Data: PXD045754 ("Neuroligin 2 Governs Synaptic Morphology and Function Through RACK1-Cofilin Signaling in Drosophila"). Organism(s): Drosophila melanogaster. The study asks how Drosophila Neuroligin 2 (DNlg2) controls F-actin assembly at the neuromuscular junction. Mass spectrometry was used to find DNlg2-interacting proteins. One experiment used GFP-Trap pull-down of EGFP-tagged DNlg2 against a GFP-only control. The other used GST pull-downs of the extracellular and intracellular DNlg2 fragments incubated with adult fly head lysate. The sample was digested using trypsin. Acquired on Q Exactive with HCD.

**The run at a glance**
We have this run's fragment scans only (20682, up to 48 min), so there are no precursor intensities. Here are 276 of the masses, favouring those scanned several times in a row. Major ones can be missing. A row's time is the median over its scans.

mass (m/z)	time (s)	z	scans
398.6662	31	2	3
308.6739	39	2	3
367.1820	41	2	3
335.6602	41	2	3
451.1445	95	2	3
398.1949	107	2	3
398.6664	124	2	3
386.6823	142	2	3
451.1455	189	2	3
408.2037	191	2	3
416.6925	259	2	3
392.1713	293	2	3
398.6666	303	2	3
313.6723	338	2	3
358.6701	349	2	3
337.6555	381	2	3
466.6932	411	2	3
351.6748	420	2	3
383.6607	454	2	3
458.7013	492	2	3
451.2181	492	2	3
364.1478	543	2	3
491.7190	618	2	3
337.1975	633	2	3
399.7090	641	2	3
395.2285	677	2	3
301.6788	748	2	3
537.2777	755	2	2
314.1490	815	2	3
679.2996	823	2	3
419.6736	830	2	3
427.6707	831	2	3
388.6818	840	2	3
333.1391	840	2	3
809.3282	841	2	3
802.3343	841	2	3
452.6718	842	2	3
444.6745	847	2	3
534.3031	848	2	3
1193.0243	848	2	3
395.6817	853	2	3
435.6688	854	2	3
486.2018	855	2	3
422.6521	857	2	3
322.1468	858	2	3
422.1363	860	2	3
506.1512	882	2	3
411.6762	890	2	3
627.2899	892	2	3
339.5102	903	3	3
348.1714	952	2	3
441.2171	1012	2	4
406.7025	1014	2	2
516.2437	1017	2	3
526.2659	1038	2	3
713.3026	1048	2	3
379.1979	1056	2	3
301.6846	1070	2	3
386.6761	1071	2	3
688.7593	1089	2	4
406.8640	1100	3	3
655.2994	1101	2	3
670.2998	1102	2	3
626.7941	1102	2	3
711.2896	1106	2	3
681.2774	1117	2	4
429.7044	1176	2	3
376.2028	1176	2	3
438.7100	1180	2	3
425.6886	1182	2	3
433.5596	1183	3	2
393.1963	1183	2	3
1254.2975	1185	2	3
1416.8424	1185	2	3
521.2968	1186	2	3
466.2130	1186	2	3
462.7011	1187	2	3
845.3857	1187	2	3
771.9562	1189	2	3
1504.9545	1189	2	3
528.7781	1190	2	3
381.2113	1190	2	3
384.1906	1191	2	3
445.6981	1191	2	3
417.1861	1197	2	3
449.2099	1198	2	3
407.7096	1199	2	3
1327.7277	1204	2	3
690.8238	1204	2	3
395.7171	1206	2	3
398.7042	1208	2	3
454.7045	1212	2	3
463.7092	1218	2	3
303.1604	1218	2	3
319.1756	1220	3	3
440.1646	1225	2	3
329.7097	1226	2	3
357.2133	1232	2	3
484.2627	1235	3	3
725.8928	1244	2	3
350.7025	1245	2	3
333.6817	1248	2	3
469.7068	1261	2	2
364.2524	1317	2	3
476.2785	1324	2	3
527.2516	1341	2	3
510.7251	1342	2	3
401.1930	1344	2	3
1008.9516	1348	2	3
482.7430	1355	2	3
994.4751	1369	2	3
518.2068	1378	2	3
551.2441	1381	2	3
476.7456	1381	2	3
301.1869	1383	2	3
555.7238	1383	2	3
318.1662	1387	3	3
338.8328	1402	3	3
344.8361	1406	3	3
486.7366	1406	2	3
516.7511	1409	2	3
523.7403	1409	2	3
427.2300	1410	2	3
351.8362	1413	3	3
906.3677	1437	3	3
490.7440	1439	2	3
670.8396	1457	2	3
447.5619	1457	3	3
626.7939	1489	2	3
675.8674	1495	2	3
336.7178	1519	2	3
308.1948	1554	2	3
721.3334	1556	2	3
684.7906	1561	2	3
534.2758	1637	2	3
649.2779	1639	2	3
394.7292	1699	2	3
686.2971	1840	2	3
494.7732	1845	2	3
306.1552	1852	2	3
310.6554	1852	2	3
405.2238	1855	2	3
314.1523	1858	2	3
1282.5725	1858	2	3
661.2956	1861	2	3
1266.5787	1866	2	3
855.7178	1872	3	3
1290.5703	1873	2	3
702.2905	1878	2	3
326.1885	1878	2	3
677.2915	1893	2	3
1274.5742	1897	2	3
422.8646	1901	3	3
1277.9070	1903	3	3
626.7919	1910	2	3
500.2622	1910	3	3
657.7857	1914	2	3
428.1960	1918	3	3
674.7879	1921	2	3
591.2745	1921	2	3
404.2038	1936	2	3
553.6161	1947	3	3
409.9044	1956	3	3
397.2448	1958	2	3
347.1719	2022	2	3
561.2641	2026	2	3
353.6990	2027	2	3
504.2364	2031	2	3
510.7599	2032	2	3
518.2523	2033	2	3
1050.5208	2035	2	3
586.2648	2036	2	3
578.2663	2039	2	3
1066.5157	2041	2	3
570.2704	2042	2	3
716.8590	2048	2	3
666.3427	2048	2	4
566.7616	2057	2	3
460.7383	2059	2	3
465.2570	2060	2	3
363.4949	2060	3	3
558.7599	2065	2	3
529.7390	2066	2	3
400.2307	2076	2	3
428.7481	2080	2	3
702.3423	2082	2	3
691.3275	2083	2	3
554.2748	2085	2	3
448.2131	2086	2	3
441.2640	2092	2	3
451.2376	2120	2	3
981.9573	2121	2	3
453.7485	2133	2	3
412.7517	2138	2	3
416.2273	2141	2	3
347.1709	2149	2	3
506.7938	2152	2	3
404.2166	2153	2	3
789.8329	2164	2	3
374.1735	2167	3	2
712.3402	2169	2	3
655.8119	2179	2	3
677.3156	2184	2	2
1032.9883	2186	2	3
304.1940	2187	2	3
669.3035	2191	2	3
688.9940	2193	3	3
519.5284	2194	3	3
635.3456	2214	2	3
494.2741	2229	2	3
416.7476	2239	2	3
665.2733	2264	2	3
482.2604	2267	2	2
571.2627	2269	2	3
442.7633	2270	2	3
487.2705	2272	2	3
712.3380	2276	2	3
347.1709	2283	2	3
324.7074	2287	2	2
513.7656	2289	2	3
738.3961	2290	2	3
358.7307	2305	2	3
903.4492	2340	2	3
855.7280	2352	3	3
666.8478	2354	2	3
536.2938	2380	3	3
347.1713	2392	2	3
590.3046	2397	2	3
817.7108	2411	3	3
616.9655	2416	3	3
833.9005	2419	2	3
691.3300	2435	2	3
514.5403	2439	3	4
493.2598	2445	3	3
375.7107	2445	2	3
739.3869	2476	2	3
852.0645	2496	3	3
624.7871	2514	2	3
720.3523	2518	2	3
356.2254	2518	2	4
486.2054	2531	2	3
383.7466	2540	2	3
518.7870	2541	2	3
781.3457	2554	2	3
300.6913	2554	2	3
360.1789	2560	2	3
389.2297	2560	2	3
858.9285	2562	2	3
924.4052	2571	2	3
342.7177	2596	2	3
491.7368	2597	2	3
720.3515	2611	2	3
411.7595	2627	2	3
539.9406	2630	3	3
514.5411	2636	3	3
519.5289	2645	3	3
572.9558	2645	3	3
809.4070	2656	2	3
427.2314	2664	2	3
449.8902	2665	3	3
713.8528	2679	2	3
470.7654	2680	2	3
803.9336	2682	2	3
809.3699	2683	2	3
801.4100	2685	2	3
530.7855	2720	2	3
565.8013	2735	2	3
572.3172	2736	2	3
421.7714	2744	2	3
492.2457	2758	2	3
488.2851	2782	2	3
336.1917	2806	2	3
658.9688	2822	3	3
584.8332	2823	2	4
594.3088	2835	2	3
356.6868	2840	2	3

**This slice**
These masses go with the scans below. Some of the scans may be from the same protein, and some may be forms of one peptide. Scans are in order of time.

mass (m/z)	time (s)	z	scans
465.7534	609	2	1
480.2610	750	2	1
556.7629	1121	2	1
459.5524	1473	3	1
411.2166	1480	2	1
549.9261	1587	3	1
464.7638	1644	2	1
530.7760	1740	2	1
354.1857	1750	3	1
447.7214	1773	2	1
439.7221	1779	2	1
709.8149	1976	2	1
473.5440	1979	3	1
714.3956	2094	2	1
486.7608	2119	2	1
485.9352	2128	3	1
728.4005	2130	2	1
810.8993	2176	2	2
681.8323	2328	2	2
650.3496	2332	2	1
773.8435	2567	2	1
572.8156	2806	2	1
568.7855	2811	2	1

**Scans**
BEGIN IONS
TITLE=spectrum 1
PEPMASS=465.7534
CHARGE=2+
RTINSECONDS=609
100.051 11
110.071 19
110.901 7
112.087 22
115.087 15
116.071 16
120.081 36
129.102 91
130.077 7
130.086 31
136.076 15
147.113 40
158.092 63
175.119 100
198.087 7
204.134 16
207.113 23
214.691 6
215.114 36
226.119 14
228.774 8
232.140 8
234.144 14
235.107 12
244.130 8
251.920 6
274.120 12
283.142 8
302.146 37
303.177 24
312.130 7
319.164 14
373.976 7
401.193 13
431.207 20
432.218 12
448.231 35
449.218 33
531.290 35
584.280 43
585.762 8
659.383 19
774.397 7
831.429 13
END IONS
Matches:
- VGDKVEQR (99%)
Protein: Phenoloxidase 2 (PPO2, Q9V521)
Peak identities: Imm-R-NH3 (112.087); a2 (129.102); y1-NH3 (158.092); y1 (175.119); a3 (244.130); y2 (303.177); y3 (432.218); y4 (531.290); y5 (659.383); y7 (831.429)

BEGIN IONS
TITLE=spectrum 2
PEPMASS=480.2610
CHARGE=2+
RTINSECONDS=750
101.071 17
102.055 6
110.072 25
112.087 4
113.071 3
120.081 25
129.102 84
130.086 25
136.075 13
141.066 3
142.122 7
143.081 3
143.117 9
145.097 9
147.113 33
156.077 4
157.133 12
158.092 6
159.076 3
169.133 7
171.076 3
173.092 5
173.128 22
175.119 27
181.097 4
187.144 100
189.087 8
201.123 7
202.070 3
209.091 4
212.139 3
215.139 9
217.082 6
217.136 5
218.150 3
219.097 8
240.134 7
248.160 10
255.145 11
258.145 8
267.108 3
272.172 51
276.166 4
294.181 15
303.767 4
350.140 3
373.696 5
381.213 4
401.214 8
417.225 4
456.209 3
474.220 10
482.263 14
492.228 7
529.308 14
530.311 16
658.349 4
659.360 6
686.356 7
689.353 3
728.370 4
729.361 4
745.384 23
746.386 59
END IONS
Matches:
- TISEKEPR (99%)
Protein: Aquaporin (AQP, Q7KY01)
Peak identities: Imm-E (102.055); Imm-R-NH3 (112.087); y1-NH3 (158.092); y1 (175.119); a2 (187.144); b2 (215.139); y2-NH3 (255.145); y2 (272.172); y3 (401.214); int. SEKE (474.220); y4 (529.308); y5 (658.349); y6 (745.384)

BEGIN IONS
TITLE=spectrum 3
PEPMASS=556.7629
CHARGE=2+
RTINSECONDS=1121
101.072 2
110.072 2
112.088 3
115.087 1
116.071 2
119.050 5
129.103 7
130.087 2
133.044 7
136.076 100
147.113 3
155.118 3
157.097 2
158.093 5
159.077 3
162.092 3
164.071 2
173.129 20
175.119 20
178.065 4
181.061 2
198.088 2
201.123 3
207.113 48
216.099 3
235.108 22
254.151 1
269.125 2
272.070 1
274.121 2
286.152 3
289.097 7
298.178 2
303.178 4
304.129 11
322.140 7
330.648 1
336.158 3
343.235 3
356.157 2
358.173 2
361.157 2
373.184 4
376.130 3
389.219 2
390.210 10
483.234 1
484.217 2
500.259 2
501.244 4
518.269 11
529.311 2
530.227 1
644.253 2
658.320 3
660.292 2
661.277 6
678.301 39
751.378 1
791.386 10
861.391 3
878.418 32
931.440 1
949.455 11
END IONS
Matches:
- YASIC(cam)QSQR (99%)
Protein: Fructose-bisphosphate aldolase (Ald1, P07764)
Peak identities: Imm-Q (101.072); Imm-R-NH3 (112.088); Imm-C(cam) (133.044); Imm-Y (136.076); y1-NH3 (158.093); int. AS (159.077); int. SI-CO (173.129); y1 (175.119); int. QS-H2O (198.088); int. SI (201.123); a2 (207.113); int. QS (216.099); b2 (235.108); int. IC(cam) (274.121); y2-NH3 (286.152); int. C(cam)Q (289.097); y2 (303.178); b3-H2O (304.129); b3 (322.140); y5-H2O++ (330.648); int. SIC(cam) (361.157); y3-NH3 (373.184); int. C(cam)QS (376.130); y3 (390.210); y4-H2O (500.259); y4-NH3 (501.244); y4 (518.269); y5-H2O (660.292); y5-NH3 (661.277); y5 (678.301); y6 (791.386); y7-NH3 (861.391); y7 (878.418); y8-H2O (931.440); y8 (949.455)

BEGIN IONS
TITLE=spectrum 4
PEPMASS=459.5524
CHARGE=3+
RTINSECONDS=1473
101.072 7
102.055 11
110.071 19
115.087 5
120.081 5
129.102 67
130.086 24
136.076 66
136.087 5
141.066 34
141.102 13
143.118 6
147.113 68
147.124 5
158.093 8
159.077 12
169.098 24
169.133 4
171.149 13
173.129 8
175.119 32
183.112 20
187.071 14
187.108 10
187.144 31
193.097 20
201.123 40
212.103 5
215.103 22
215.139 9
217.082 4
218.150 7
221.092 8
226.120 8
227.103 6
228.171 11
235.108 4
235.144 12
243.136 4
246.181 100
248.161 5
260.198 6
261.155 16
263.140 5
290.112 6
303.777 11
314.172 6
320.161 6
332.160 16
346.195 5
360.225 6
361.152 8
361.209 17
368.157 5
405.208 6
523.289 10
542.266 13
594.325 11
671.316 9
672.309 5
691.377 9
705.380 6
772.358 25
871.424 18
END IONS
Matches:
- ADGYVVTEHTER (99%)
Protein: Probable glutamine--tRNA ligase (GlnRS, Q9Y105)
Peak identities: Imm-E (102.055); Imm-H (110.071); Imm-Y (136.076); y1-NH3 (158.093); a2 (159.077); y1 (175.119); b2 (187.071); int. GYV (320.161); int. TEH (368.157); y3 (405.208); y4 (542.266); y5 (671.316); y6 (772.358); y7 (871.424)

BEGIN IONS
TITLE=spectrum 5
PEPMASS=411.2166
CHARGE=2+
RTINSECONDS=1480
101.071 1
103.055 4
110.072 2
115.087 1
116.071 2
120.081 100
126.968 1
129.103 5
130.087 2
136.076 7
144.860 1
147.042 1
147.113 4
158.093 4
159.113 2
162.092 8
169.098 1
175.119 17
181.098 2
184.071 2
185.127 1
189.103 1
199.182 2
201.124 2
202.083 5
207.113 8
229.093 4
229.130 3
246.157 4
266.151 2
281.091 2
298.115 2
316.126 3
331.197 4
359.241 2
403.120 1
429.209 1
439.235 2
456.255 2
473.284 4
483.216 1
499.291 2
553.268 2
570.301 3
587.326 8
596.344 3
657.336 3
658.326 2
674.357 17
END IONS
Matches:
- FSNNLAR (99%)
Protein: Phenoloxidase 2 (PPO2, Q9V521)
Peak identities: Imm-F (120.081); y1-NH3 (158.093); y1 (175.119); int. SN-H2O (184.071); int. LA (185.127); int. SN (202.083); a2 (207.113); int. NN (229.093); y2-NH3 (229.130); y2 (246.157); int. SNN-H2O (298.115); int. SNN (316.126); y3 (359.241); int. SNNL (429.209); y4-NH3 (456.255); y4 (473.284); y5-NH3 (570.301); y5 (587.326); y6-NH3 (657.336); y6 (674.357)

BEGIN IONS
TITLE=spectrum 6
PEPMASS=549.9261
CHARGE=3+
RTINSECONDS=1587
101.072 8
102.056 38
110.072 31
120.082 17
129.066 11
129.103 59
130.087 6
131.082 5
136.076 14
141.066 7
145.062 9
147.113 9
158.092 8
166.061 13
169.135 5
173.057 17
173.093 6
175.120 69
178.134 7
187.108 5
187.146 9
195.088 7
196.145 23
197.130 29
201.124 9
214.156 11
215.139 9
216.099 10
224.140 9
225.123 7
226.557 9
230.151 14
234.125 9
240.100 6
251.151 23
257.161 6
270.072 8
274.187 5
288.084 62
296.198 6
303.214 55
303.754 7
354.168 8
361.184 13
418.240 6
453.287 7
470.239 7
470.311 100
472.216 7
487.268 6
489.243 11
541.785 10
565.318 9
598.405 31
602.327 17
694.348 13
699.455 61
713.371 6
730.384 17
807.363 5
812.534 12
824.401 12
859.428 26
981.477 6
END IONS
Matches:
- LHGTEESAEEFDKR (99%)
Protein: Cytochrome c oxidase subunit 5A, mitochondrial (COX5A, Q94514)
Peak identities: Imm-E (102.056); Imm-H (110.072); Imm-F (120.082); y1-NH3 (158.092); y1 (175.120); b2 (251.151); y2 (303.214); y3 (418.240); y4 (565.318); y5 (694.348); b8-H2O (807.363); y8 (981.477)

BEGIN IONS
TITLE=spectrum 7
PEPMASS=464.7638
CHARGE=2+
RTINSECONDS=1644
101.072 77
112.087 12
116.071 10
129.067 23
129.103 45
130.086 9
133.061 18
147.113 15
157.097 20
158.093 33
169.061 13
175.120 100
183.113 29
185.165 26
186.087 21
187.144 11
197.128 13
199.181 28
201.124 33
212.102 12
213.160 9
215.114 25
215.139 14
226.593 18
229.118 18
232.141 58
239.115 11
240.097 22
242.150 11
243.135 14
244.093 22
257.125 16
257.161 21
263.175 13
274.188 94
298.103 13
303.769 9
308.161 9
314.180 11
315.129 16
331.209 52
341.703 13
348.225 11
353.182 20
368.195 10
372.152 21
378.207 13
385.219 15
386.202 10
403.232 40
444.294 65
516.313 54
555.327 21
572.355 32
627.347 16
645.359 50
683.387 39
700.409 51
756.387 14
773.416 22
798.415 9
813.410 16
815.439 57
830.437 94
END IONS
Matches:
- IDQQLVGR (99%)
Protein: Phenoloxidase 2 (PPO2, Q9V521)
Peak identities: Imm-Q (101.072); Imm-R-NH3 (112.087); y1-NH3 (158.093); y1 (175.120); a2 (201.124); y2-NH3 (215.114); b2 (229.118); y2 (232.141); y3-NH3 (314.180); y3 (331.209); int. DQQ (372.152); y4 (444.294); y5-NH3 (555.327); y5 (572.355); y6-NH3 (683.387); y6 (700.409); y7-NH3 (798.415); y7 (815.439)

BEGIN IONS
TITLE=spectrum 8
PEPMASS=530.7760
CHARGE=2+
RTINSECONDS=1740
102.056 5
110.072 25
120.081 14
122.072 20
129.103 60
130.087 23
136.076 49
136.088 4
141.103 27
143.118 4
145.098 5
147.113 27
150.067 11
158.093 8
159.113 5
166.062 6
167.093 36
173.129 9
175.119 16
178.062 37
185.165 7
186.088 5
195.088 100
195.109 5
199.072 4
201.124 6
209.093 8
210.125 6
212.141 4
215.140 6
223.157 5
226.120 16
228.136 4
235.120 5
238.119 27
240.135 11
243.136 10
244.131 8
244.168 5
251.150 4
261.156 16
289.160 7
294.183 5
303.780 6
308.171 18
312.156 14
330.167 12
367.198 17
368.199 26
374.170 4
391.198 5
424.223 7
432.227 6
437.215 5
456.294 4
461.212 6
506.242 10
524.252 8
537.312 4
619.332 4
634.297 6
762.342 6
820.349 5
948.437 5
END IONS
Matches:
- GHIESLYNK (99%)
Protein: RH21839p (CG41623-RA, D2NUK7)
Peak identities: Imm-E (102.056); Imm-H (110.072); y1-H2O (129.103); y1-NH3 (130.087); Imm-Y (136.076); y1 (147.113); a2 (167.093); int. SL-CO (173.129); b2 (195.088); int. SL (201.124); int. IE-CO (215.140); int. HI-CO (223.157); int. IE (243.136); y2-NH3 (244.131); int. HI (251.150); y2 (261.156); b3 (308.171); int. IES-H2O (312.156); int. IES (330.167); int. LYN (391.198); y3 (424.223); b4 (437.215); b5-H2O (506.242); b5 (524.252); y4 (537.312); b6-H2O (619.332)

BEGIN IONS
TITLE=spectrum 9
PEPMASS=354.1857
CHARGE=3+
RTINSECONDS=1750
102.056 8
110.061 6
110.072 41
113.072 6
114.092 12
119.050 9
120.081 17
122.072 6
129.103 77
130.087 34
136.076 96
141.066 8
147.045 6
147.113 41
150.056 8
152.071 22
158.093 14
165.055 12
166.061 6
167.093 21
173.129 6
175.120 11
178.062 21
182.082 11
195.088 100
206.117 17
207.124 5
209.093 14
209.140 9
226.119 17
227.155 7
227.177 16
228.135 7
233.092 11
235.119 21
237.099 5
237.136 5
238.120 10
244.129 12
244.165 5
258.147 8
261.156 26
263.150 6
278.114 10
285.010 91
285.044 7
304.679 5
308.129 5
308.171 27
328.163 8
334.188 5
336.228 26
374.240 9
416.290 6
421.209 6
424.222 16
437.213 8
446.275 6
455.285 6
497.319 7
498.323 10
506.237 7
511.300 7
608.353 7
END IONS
Same neutral mass as scan 8, at another charge and at about the same time. Shared peaks include that scan's b2, b3, b4, y1, y2 and y3.
Matches:
- GHIESLYNK (99%)
Protein: RH21839p (CG41623-RA, D2NUK7)
Peak identities: Imm-E (102.056); Imm-H (110.072); y1-H2O (129.103); y1-NH3 (130.087); Imm-Y (136.076); y1 (147.113); a2 (167.093); b2 (195.088); y2-NH3 (244.129); y2 (261.156); b3 (308.171); y3 (424.222); b4 (437.213); b5-H2O (506.237)

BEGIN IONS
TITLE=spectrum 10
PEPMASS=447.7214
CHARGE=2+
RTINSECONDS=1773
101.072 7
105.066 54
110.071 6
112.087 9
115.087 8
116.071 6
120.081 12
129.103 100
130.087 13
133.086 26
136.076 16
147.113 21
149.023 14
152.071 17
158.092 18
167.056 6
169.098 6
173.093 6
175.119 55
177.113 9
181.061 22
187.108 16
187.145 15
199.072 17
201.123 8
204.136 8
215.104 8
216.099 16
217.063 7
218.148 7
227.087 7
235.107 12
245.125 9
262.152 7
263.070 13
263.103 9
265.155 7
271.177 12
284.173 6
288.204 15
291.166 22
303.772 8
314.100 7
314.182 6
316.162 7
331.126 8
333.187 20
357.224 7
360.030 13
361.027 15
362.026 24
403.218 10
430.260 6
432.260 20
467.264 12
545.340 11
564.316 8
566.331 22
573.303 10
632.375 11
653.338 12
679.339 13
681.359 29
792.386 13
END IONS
Matches:
- M(ox)DSLVASR (99%)
Protein: Phenoloxidase 2 (PPO2, Q9V521) (or a close relative)
Peak identities: Imm-R-NH3 (112.087); y1-NH3 (158.092); y1 (175.119); b2-CH4SO (199.072); y2-NH3 (245.125); y2 (262.152); b2 (263.070); y3-NH3 (316.162); y3 (333.187); y4 (432.260); y5 (545.340); y6 (632.375)

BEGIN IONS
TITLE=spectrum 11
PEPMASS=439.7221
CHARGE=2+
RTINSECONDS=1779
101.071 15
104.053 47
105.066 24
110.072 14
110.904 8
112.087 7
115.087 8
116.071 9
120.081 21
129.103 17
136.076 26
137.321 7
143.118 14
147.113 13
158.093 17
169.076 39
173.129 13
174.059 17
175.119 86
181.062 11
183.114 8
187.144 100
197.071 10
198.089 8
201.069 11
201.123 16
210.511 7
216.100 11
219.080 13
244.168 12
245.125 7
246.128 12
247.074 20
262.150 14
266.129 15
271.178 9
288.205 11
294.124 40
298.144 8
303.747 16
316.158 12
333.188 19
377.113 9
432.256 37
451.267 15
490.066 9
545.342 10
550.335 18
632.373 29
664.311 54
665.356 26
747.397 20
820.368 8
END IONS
Against scan 10, the neutral mass is about 16.00 Da lighter. The peaks in common include that scan's y1, y2, y3, y4, y5 and y6. Moved by the same mass: that scan's b2 to 247.074.
Matches:
- MDSLVASR (99%)
Protein: Phenoloxidase 2 (PPO2, Q9V521) (or a close relative)
Peak identities: Imm-M (104.053); Imm-R-NH3 (112.087); y1-NH3 (158.093); y1 (175.119); a2 (219.080); y2-NH3 (245.125); b2 (247.074); y2 (262.150); y3-NH3 (316.158); y3 (333.188); y4 (432.256); y5 (545.342); y6 (632.373); y7 (747.397)

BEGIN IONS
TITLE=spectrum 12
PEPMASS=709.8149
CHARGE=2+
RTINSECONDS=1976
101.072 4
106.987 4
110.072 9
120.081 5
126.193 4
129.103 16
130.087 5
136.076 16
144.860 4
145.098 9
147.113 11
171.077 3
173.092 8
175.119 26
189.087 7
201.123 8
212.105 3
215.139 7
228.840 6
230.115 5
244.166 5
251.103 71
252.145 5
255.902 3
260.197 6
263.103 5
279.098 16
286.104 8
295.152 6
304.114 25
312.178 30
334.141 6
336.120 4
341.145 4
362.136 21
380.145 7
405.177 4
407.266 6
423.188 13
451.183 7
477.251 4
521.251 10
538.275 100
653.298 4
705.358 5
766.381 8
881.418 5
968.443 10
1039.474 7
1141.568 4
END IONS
Matches:
- DYTASDLDPEHR (99%)
Protein: Phenoloxidase 2 (PPO2, Q9V521)
Peak identities: Imm-H (110.072); Imm-Y (136.076); int. TA-CO (145.098); int. TA (173.092); y1 (175.119); a2 (251.103); b2 (279.098); y2-NH3 (295.152); y2 (312.178); b3-H2O (362.136); b3 (380.145); a4 (423.188); b4 (451.183); y4-NH3 (521.251); y4 (538.275); y5 (653.298); y6 (766.381); y7 (881.418); y8 (968.443); y9 (1039.474)

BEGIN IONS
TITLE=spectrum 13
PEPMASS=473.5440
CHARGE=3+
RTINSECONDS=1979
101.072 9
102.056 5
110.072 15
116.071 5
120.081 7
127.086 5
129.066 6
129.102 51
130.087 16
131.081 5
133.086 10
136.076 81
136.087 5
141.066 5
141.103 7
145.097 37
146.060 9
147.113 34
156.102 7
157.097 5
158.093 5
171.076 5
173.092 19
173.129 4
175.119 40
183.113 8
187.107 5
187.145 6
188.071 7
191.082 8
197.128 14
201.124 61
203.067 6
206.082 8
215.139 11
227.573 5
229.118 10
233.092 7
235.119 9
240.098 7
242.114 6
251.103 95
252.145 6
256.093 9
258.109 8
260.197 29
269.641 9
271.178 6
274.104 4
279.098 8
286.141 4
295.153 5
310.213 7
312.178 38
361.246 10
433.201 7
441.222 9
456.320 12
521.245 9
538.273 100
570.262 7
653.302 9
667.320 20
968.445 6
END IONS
Same neutral mass as scan 12, in a different charge state and at about the same time. The peaks in common include that scan's b2, y1, y2, y4, y5 and y8.
Matches:
- DYTASDLDPEHR (99%)
Protein: Phenoloxidase 2 (PPO2, Q9V521)
Peak identities: Imm-E (102.056); Imm-H (110.072); Imm-Y (136.076); int. TA-CO (145.097); y1-NH3 (158.093); int. TA (173.092); y1 (175.119); int. DL-CO (201.124); int. SD (203.067); int. DL (229.118); a2 (251.103); int. ASD-H2O (256.093); y4++ (269.641); int. ASD (274.104); b2 (279.098); y2-NH3 (295.153); y2 (312.178); y3 (441.222); y4-NH3 (521.245); y4 (538.273); y5 (653.302); y8 (968.445)

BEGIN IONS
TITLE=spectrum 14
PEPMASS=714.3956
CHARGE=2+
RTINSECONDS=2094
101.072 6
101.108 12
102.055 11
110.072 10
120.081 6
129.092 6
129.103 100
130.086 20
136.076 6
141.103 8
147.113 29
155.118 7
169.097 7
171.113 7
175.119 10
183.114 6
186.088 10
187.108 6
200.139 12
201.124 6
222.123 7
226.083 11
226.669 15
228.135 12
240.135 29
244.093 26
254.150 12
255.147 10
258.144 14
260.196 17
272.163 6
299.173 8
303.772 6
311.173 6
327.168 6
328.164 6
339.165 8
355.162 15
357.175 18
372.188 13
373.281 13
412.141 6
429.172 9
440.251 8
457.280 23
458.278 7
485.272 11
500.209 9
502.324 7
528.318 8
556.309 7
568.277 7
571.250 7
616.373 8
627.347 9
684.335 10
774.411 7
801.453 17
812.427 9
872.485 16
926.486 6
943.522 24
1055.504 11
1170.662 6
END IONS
Matches:
- KENIAAGQNELLK (99%)
Protein: Fructose-bisphosphate aldolase (Ald1, P07764)
Peak identities: Imm-Q (101.072); a1 (101.108); Imm-E (102.055); y1-H2O (129.103); y1-NH3 (130.086); y1 (147.113); b2-H2O (240.135); b2 (258.144); y2 (260.196); int. NIA (299.173); int. AAGQ (328.164); int. ENI-H2O (339.165); b3-NH3 (355.162); int. ENI (357.175); b3 (372.188); y3 (373.281); int. GQNE (429.172); a4 (457.280); b4 (485.272); y4 (502.324); a5 (528.318); b5 (556.309); y5 (616.373); b6 (627.347); y7 (801.453); b8 (812.427); y8 (872.485); y9 (943.522); b10 (1055.504)

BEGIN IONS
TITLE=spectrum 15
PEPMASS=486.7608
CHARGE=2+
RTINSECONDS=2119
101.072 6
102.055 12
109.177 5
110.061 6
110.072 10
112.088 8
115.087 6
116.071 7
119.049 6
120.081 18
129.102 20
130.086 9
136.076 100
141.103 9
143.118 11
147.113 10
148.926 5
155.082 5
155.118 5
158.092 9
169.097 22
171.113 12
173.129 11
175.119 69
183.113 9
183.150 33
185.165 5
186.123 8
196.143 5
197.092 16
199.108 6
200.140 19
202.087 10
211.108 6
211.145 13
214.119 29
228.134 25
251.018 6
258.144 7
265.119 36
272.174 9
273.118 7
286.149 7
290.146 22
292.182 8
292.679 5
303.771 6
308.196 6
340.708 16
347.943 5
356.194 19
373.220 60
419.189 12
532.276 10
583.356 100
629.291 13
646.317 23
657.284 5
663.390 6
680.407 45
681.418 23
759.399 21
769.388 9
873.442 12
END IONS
Matches:
- VNINLEDR (99%)
Protein: Copper transport protein ATOX1 (Atox1, M9PD88)
Peak identities: Imm-E (102.055); Imm-R-NH3 (112.088); y1-NH3 (158.092); y1 (175.119); a2 (186.123); b2-NH3 (197.092); b2 (214.119); y2-NH3 (273.118); y2 (290.146); y3 (419.189); y4 (532.276); y5-NH3 (629.291); y5 (646.317); y6 (759.399); y7 (873.442)

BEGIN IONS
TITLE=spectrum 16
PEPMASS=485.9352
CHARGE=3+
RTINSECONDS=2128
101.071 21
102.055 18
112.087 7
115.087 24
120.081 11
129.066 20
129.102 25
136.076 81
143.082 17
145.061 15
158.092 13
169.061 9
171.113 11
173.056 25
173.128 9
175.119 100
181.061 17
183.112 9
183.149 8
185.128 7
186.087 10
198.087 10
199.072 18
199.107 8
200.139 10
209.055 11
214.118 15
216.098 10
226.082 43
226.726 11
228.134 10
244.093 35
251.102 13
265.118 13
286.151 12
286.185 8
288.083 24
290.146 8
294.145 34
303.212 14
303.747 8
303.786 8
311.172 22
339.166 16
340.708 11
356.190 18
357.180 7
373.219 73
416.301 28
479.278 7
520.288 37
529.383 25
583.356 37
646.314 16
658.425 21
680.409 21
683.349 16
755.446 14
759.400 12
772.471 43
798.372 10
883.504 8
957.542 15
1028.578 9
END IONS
Matches:
- ENIAAGQNELLKR (99%)
Protein: Fructose-bisphosphate aldolase (Ald1, P07764)
Peak identities: Imm-Q (101.071); a1 (102.055); Imm-R-NH3 (112.087); y1-NH3 (158.092); y1 (175.119); y3-NH3++ (200.139); a2 (216.098); b2-H2O (226.082); b2 (244.093); y2-NH3 (286.185); y2 (303.212); b3-H2O (339.166); b3 (357.180); y3 (416.301); y8++ (479.278); y4 (529.383); y5 (658.425); y6-NH3 (755.446); y6 (772.471); b8 (798.372); y7-NH3 (883.504); y8 (957.542); y9 (1028.578)

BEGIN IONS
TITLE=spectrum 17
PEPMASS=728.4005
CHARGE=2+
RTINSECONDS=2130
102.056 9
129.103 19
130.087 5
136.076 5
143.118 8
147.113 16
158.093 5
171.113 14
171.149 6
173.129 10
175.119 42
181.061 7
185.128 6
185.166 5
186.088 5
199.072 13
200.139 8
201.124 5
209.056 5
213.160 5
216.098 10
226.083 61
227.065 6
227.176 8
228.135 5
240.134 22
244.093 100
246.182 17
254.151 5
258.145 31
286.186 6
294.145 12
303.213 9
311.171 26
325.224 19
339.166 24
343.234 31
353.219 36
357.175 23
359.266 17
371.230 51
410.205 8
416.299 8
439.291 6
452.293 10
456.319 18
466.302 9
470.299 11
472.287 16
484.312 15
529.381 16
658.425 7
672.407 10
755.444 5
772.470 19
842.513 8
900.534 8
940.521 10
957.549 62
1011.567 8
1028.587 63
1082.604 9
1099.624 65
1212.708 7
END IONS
The same neutral mass as scan 16, in a different charge state and at about the same time. Recurring here: scan 16's y1, y2, y3, y4, y5, y6, y8 and y9.
Matches:
- ENIAAGQNELLKR (99%)
Protein: Fructose-bisphosphate aldolase (Ald1, P07764)
Peak identities: a1 (102.056); y1-NH3 (158.093); y1 (175.119); int. IA (185.128); int. GQ (186.088); int. NI-CO (200.139); a2 (216.098); b2-H2O (226.083); b2-NH3 (227.065); int. LL (227.176); int. NI (228.135); b2 (244.093); y2-NH3 (286.186); y2 (303.213); b3-H2O (339.166); b3 (357.175); b4-H2O (410.205); y3 (416.299); int. ELLK (484.312); y4 (529.381); y5 (658.425); y6-NH3 (755.444); y6 (772.470); y7 (900.534); y8-NH3 (940.521); y8 (957.549); y9-NH3 (1011.567); y9 (1028.587); y10-NH3 (1082.604); y10 (1099.624); y11 (1212.708)

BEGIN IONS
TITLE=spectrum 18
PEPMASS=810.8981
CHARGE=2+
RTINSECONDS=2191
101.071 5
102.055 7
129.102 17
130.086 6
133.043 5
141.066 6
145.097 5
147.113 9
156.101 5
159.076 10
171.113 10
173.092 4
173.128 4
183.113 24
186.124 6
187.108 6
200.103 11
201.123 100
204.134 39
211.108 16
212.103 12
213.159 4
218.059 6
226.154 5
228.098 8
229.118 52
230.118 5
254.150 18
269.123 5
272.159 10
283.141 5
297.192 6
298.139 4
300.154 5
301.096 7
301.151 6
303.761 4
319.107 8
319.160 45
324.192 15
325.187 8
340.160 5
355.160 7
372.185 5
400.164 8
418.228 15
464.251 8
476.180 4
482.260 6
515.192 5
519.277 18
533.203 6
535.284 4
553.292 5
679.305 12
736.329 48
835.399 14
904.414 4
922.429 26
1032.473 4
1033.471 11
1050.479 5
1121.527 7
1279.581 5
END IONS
Matches:
- EVLGTAQSVGC(cam)TVDGK (99%)
Protein: Large ribosomal subunit protein uL11 (RpL12, Q4V5X9)
Peak identities: Imm-Q (101.071); a1 (102.055); y1-H2O (129.102); y1-NH3 (130.086); Imm-C(cam) (133.043); int. GT-H2O (141.066); int. TA-CO (145.097); y1 (147.113); int. GT (159.076); int. LG (171.113); int. TA (173.092); y2-H2O (186.124); y2-NH3 (187.108); int. AQ (200.103); a2 (201.123); y2 (204.134); b2-H2O (211.108); int. VL (213.159); int. GC(cam) (218.059); b2 (229.118); int. LGT-H2O (254.150); int. LGT (272.159); int. GC(cam)T-H2O (301.096); y3-H2O (301.151); int. GC(cam)T (319.107); y3 (319.160); b3-H2O (324.192); int. QSVG (372.185); y4 (418.228); int. C(cam)TVD (476.180); b5-H2O (482.260); y5 (519.277); b6-H2O (553.292); y6 (679.305); y7 (736.329); y8 (835.399); y9-H2O (904.414); y9 (922.429); y10-H2O (1032.473); y10-NH3 (1033.471); y10 (1050.479); y11 (1121.527); y13 (1279.581)

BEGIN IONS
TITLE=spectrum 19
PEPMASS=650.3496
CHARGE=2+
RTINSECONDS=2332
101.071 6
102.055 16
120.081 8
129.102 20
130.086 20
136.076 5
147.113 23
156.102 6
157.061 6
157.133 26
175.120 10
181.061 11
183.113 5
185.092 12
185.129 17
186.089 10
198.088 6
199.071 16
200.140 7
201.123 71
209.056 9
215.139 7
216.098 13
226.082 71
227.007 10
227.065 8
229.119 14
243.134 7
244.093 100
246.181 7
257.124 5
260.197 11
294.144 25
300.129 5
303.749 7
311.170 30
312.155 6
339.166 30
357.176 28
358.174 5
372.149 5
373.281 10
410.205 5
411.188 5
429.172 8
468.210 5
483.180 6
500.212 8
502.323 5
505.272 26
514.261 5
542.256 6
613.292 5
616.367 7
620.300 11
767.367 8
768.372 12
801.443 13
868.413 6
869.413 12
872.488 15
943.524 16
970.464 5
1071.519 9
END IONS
Against scan 14, this peptide measures about 128.09 Da lighter. Shared peaks include that scan's y1, y2, y3, y4, y5, y7, y8 and y9. Shifted by that mass: scan 14's b3 to 244.093 (b2 here), b4 to 357.176 (b3 here).
Matches:
- ENIAAGQNELLK (99%)
Protein: Fructose-bisphosphate aldolase (Ald1, P07764)
Peak identities: Imm-Q (101.071); a1 (102.055); y1-H2O (129.102); y1-NH3 (130.086); y1 (147.113); int. IA-CO (157.133); int. IA (185.129); int. GQ (186.089); int. EL-CO (215.139); a2 (216.098); b2-H2O (226.082); b2-NH3 (227.065); int. EL (243.134); b2 (244.093); int. AGQ (257.124); y2 (260.197); int. GQN (300.129); b3-H2O (339.166); b3 (357.176); int. QNE (372.149); y3 (373.281); b4-H2O (410.205); b4-NH3 (411.188); int. GQNE (429.172); y4 (502.323); y5 (616.367); y7 (801.443); y8 (872.488); y9 (943.524)
Probable second peptide in the scan: DITTTFDGTTAR (2+), giving y1 (175.120); b2 (229.119); y5 (505.272); y6 (620.300); y7 (767.367); y8 (868.413)

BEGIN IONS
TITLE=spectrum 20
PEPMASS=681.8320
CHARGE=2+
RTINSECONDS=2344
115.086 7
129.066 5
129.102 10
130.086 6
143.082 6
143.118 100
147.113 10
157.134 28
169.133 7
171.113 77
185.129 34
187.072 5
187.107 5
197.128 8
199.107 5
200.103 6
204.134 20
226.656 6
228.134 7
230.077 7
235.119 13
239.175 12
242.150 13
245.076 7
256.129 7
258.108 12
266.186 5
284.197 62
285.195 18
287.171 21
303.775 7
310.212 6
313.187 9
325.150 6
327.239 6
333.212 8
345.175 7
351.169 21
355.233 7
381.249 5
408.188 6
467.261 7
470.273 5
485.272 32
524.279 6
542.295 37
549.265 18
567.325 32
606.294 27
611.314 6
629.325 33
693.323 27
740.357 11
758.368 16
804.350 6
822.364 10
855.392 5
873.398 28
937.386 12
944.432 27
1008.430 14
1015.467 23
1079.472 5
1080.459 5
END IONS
Matches:
- GILAADESGPTM(ox)GK (99%)
Protein: Fructose-bisphosphate aldolase (Ald1, P07764)
Peak identities: int. AA-CO (115.086); y1-H2O (129.102); y1-NH3 (130.086); int. AA (143.082); a2 (143.118); y1 (147.113); int. LA-CO (157.134); b2 (171.113); int. LA (185.129); int. AD (187.072); y2-NH3 (187.107); int. PT (199.107); y2 (204.134); int. DE (245.076); int. GPT (256.129); int. AAD (258.108); b3-H2O (266.186); b3 (284.197); y3-CH4SO (287.171); a4 (327.239); y3 (351.169); b4 (355.233); y5-CH4SO (485.272); y6-CH4SO (542.295); y5 (549.265); y6 (606.294); y7-CH4SO (629.325); y7 (693.323); y8-CH4SO (758.368); y8-H2O (804.350); y8 (822.364); y9-CH4SO (873.398); y9 (937.386); y10-CH4SO (944.432); y10 (1008.430); y11-CH4SO (1015.467); y11 (1079.472)
Probable second peptide in the scan: GAVDGGLNIPHSVK (2+), giving b2 (129.066); b3 (228.134); y3 (333.212); y4 (470.273); y5 (567.325)

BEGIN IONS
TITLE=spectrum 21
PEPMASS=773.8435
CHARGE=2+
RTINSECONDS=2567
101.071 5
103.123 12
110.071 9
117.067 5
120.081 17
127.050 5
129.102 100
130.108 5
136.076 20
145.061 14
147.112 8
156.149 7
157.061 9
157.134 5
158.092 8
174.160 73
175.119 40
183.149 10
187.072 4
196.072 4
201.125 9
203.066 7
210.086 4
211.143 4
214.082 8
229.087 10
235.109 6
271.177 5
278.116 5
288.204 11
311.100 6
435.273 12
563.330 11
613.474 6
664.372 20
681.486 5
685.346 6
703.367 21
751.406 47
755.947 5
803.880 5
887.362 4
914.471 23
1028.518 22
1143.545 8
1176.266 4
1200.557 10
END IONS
Matches:
- GSSDGDNYSTQFLR (99%)
Protein: IP12379p (Q29QT8)
Peak identities: Imm-Q (101.071); a2 (117.067); Imm-F (120.081); b2-H2O (127.050); Imm-Y (136.076); b2 (145.061); y1-NH3 (158.092); y1 (175.119); int. SD (203.066); b3-H2O (214.082); y2-NH3 (271.177); int. NY (278.116); y2 (288.204); y3 (435.273); y4 (563.330); y5 (664.372); y6 (751.406); y7 (914.471); y8 (1028.518); y9 (1143.545); y10 (1200.557)

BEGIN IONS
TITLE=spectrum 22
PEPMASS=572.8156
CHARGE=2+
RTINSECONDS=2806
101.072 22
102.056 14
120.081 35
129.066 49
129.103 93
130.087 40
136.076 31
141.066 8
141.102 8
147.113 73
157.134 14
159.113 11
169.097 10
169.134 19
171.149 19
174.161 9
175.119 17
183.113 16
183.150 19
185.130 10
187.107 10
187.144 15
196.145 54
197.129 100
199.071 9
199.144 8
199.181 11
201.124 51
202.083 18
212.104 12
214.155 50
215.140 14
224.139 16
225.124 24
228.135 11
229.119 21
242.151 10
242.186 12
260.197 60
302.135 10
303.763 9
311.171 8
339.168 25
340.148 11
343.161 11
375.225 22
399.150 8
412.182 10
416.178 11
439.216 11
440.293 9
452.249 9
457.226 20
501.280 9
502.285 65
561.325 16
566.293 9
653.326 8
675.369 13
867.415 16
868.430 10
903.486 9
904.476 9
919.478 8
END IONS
Matches:
- QIDLNSVDLK (99%)
Protein: Mesencephalic astrocyte-derived neurotrophic factor homolog (Manf, Q9XZ63)
Peak identities: a1 (101.072); y1-H2O (129.103); y1-NH3 (130.087); y1 (147.113); a2 (214.155); b2-H2O (224.139); b2-NH3 (225.124); b2 (242.151); y2-H2O (242.186); y2 (260.197); int. SVD (302.135); b3-H2O (339.168); b3-NH3 (340.148); int. DLN (343.161); y3 (375.225); int. NSVD (416.178); y8++ (452.249); y5 (561.325); b5-H2O (566.293); b6-H2O (653.326); y6 (675.369); b8-H2O (867.415); y8 (903.486)

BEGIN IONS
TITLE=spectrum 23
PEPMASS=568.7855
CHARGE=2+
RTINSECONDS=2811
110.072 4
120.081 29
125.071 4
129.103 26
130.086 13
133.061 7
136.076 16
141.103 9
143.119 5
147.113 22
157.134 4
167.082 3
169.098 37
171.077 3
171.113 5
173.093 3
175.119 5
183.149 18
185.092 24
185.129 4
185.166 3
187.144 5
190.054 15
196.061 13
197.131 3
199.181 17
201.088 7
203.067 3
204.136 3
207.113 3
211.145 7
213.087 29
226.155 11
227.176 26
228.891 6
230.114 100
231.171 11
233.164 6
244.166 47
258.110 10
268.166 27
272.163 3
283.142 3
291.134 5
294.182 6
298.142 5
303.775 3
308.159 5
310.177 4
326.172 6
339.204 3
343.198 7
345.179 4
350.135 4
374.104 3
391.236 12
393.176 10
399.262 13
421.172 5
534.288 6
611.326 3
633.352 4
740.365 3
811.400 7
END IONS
Matches:
- DPIAEGYFPK (99%)
Protein: Phenoloxidase 2 (PPO2, Q9V521)
Peak identities: Imm-F (120.081); y1-H2O (129.103); y1-NH3 (130.086); Imm-Y (136.076); y1 (147.113); a2 (185.092); b2 (213.087); y2-H2O (226.155); y2 (244.166); int. AEG (258.110); b3-H2O (308.159); b3 (326.172); int. EGY (350.135); y3 (391.236); int. AEGY (421.172); y5 (611.326); y6 (740.365); y7 (811.400)

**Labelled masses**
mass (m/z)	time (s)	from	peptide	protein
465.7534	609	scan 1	VGDKVEQR	PPO2
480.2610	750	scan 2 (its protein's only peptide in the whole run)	TISEKEPR	AQP (rests on one peptide)
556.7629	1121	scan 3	YASIC(cam)QSQR	Ald1
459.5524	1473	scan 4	ADGYVVTEHTER	GlnRS
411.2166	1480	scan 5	FSNNLAR	PPO2
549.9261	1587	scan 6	LHGTEESAEEFDKR	COX5A
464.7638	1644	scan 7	IDQQLVGR	PPO2
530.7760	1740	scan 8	GHIESLYNK	RH21839p (D2NUK7)
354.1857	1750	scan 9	GHIESLYNK	RH21839p (D2NUK7)
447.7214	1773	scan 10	M(ox)DSLVASR	PPO2 (or a close relative)
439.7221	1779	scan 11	MDSLVASR	PPO2 (or a close relative)
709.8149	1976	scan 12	DYTASDLDPEHR	PPO2
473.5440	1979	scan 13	DYTASDLDPEHR	PPO2
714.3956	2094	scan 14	KENIAAGQNELLK	Ald1
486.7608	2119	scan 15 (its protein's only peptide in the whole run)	VNINLEDR	Atox1 (rests on one peptide)
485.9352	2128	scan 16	ENIAAGQNELLKR	Ald1
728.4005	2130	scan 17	ENIAAGQNELLKR	Ald1
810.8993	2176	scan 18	EVLGTAQSVGC(cam)TVDGK	RpL12
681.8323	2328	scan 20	GILAADESGPTM(ox)GK	Ald1
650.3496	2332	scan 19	ENIAAGQNELLK	Ald1
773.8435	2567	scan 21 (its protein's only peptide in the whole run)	GSSDGDNYSTQFLR	IP12379p (Q29QT8) (rests on one peptide)
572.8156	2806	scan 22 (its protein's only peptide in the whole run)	QIDLNSVDLK	Manf (rests on one peptide)
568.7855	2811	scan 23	DPIAEGYFPK	PPO2

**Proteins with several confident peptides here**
- Scans 1, 5, 7, 10, 11, 12, 13 and 23: 6 peptides of Phenoloxidase 2 (PPO2, Q9V521). These scans cover residues 51-58, 183-194, 250-256, 265-282 and 615-622 of its 684 residues. 1 of the peptides could also come from a close relative.
- Scans 3, 14, 16, 17, 19 and 20: 5 peptides of Fructose-bisphosphate aldolase (Ald1, P07764). These scans cover residues 29-42, 174-182 and 317-330 of its 361 residues.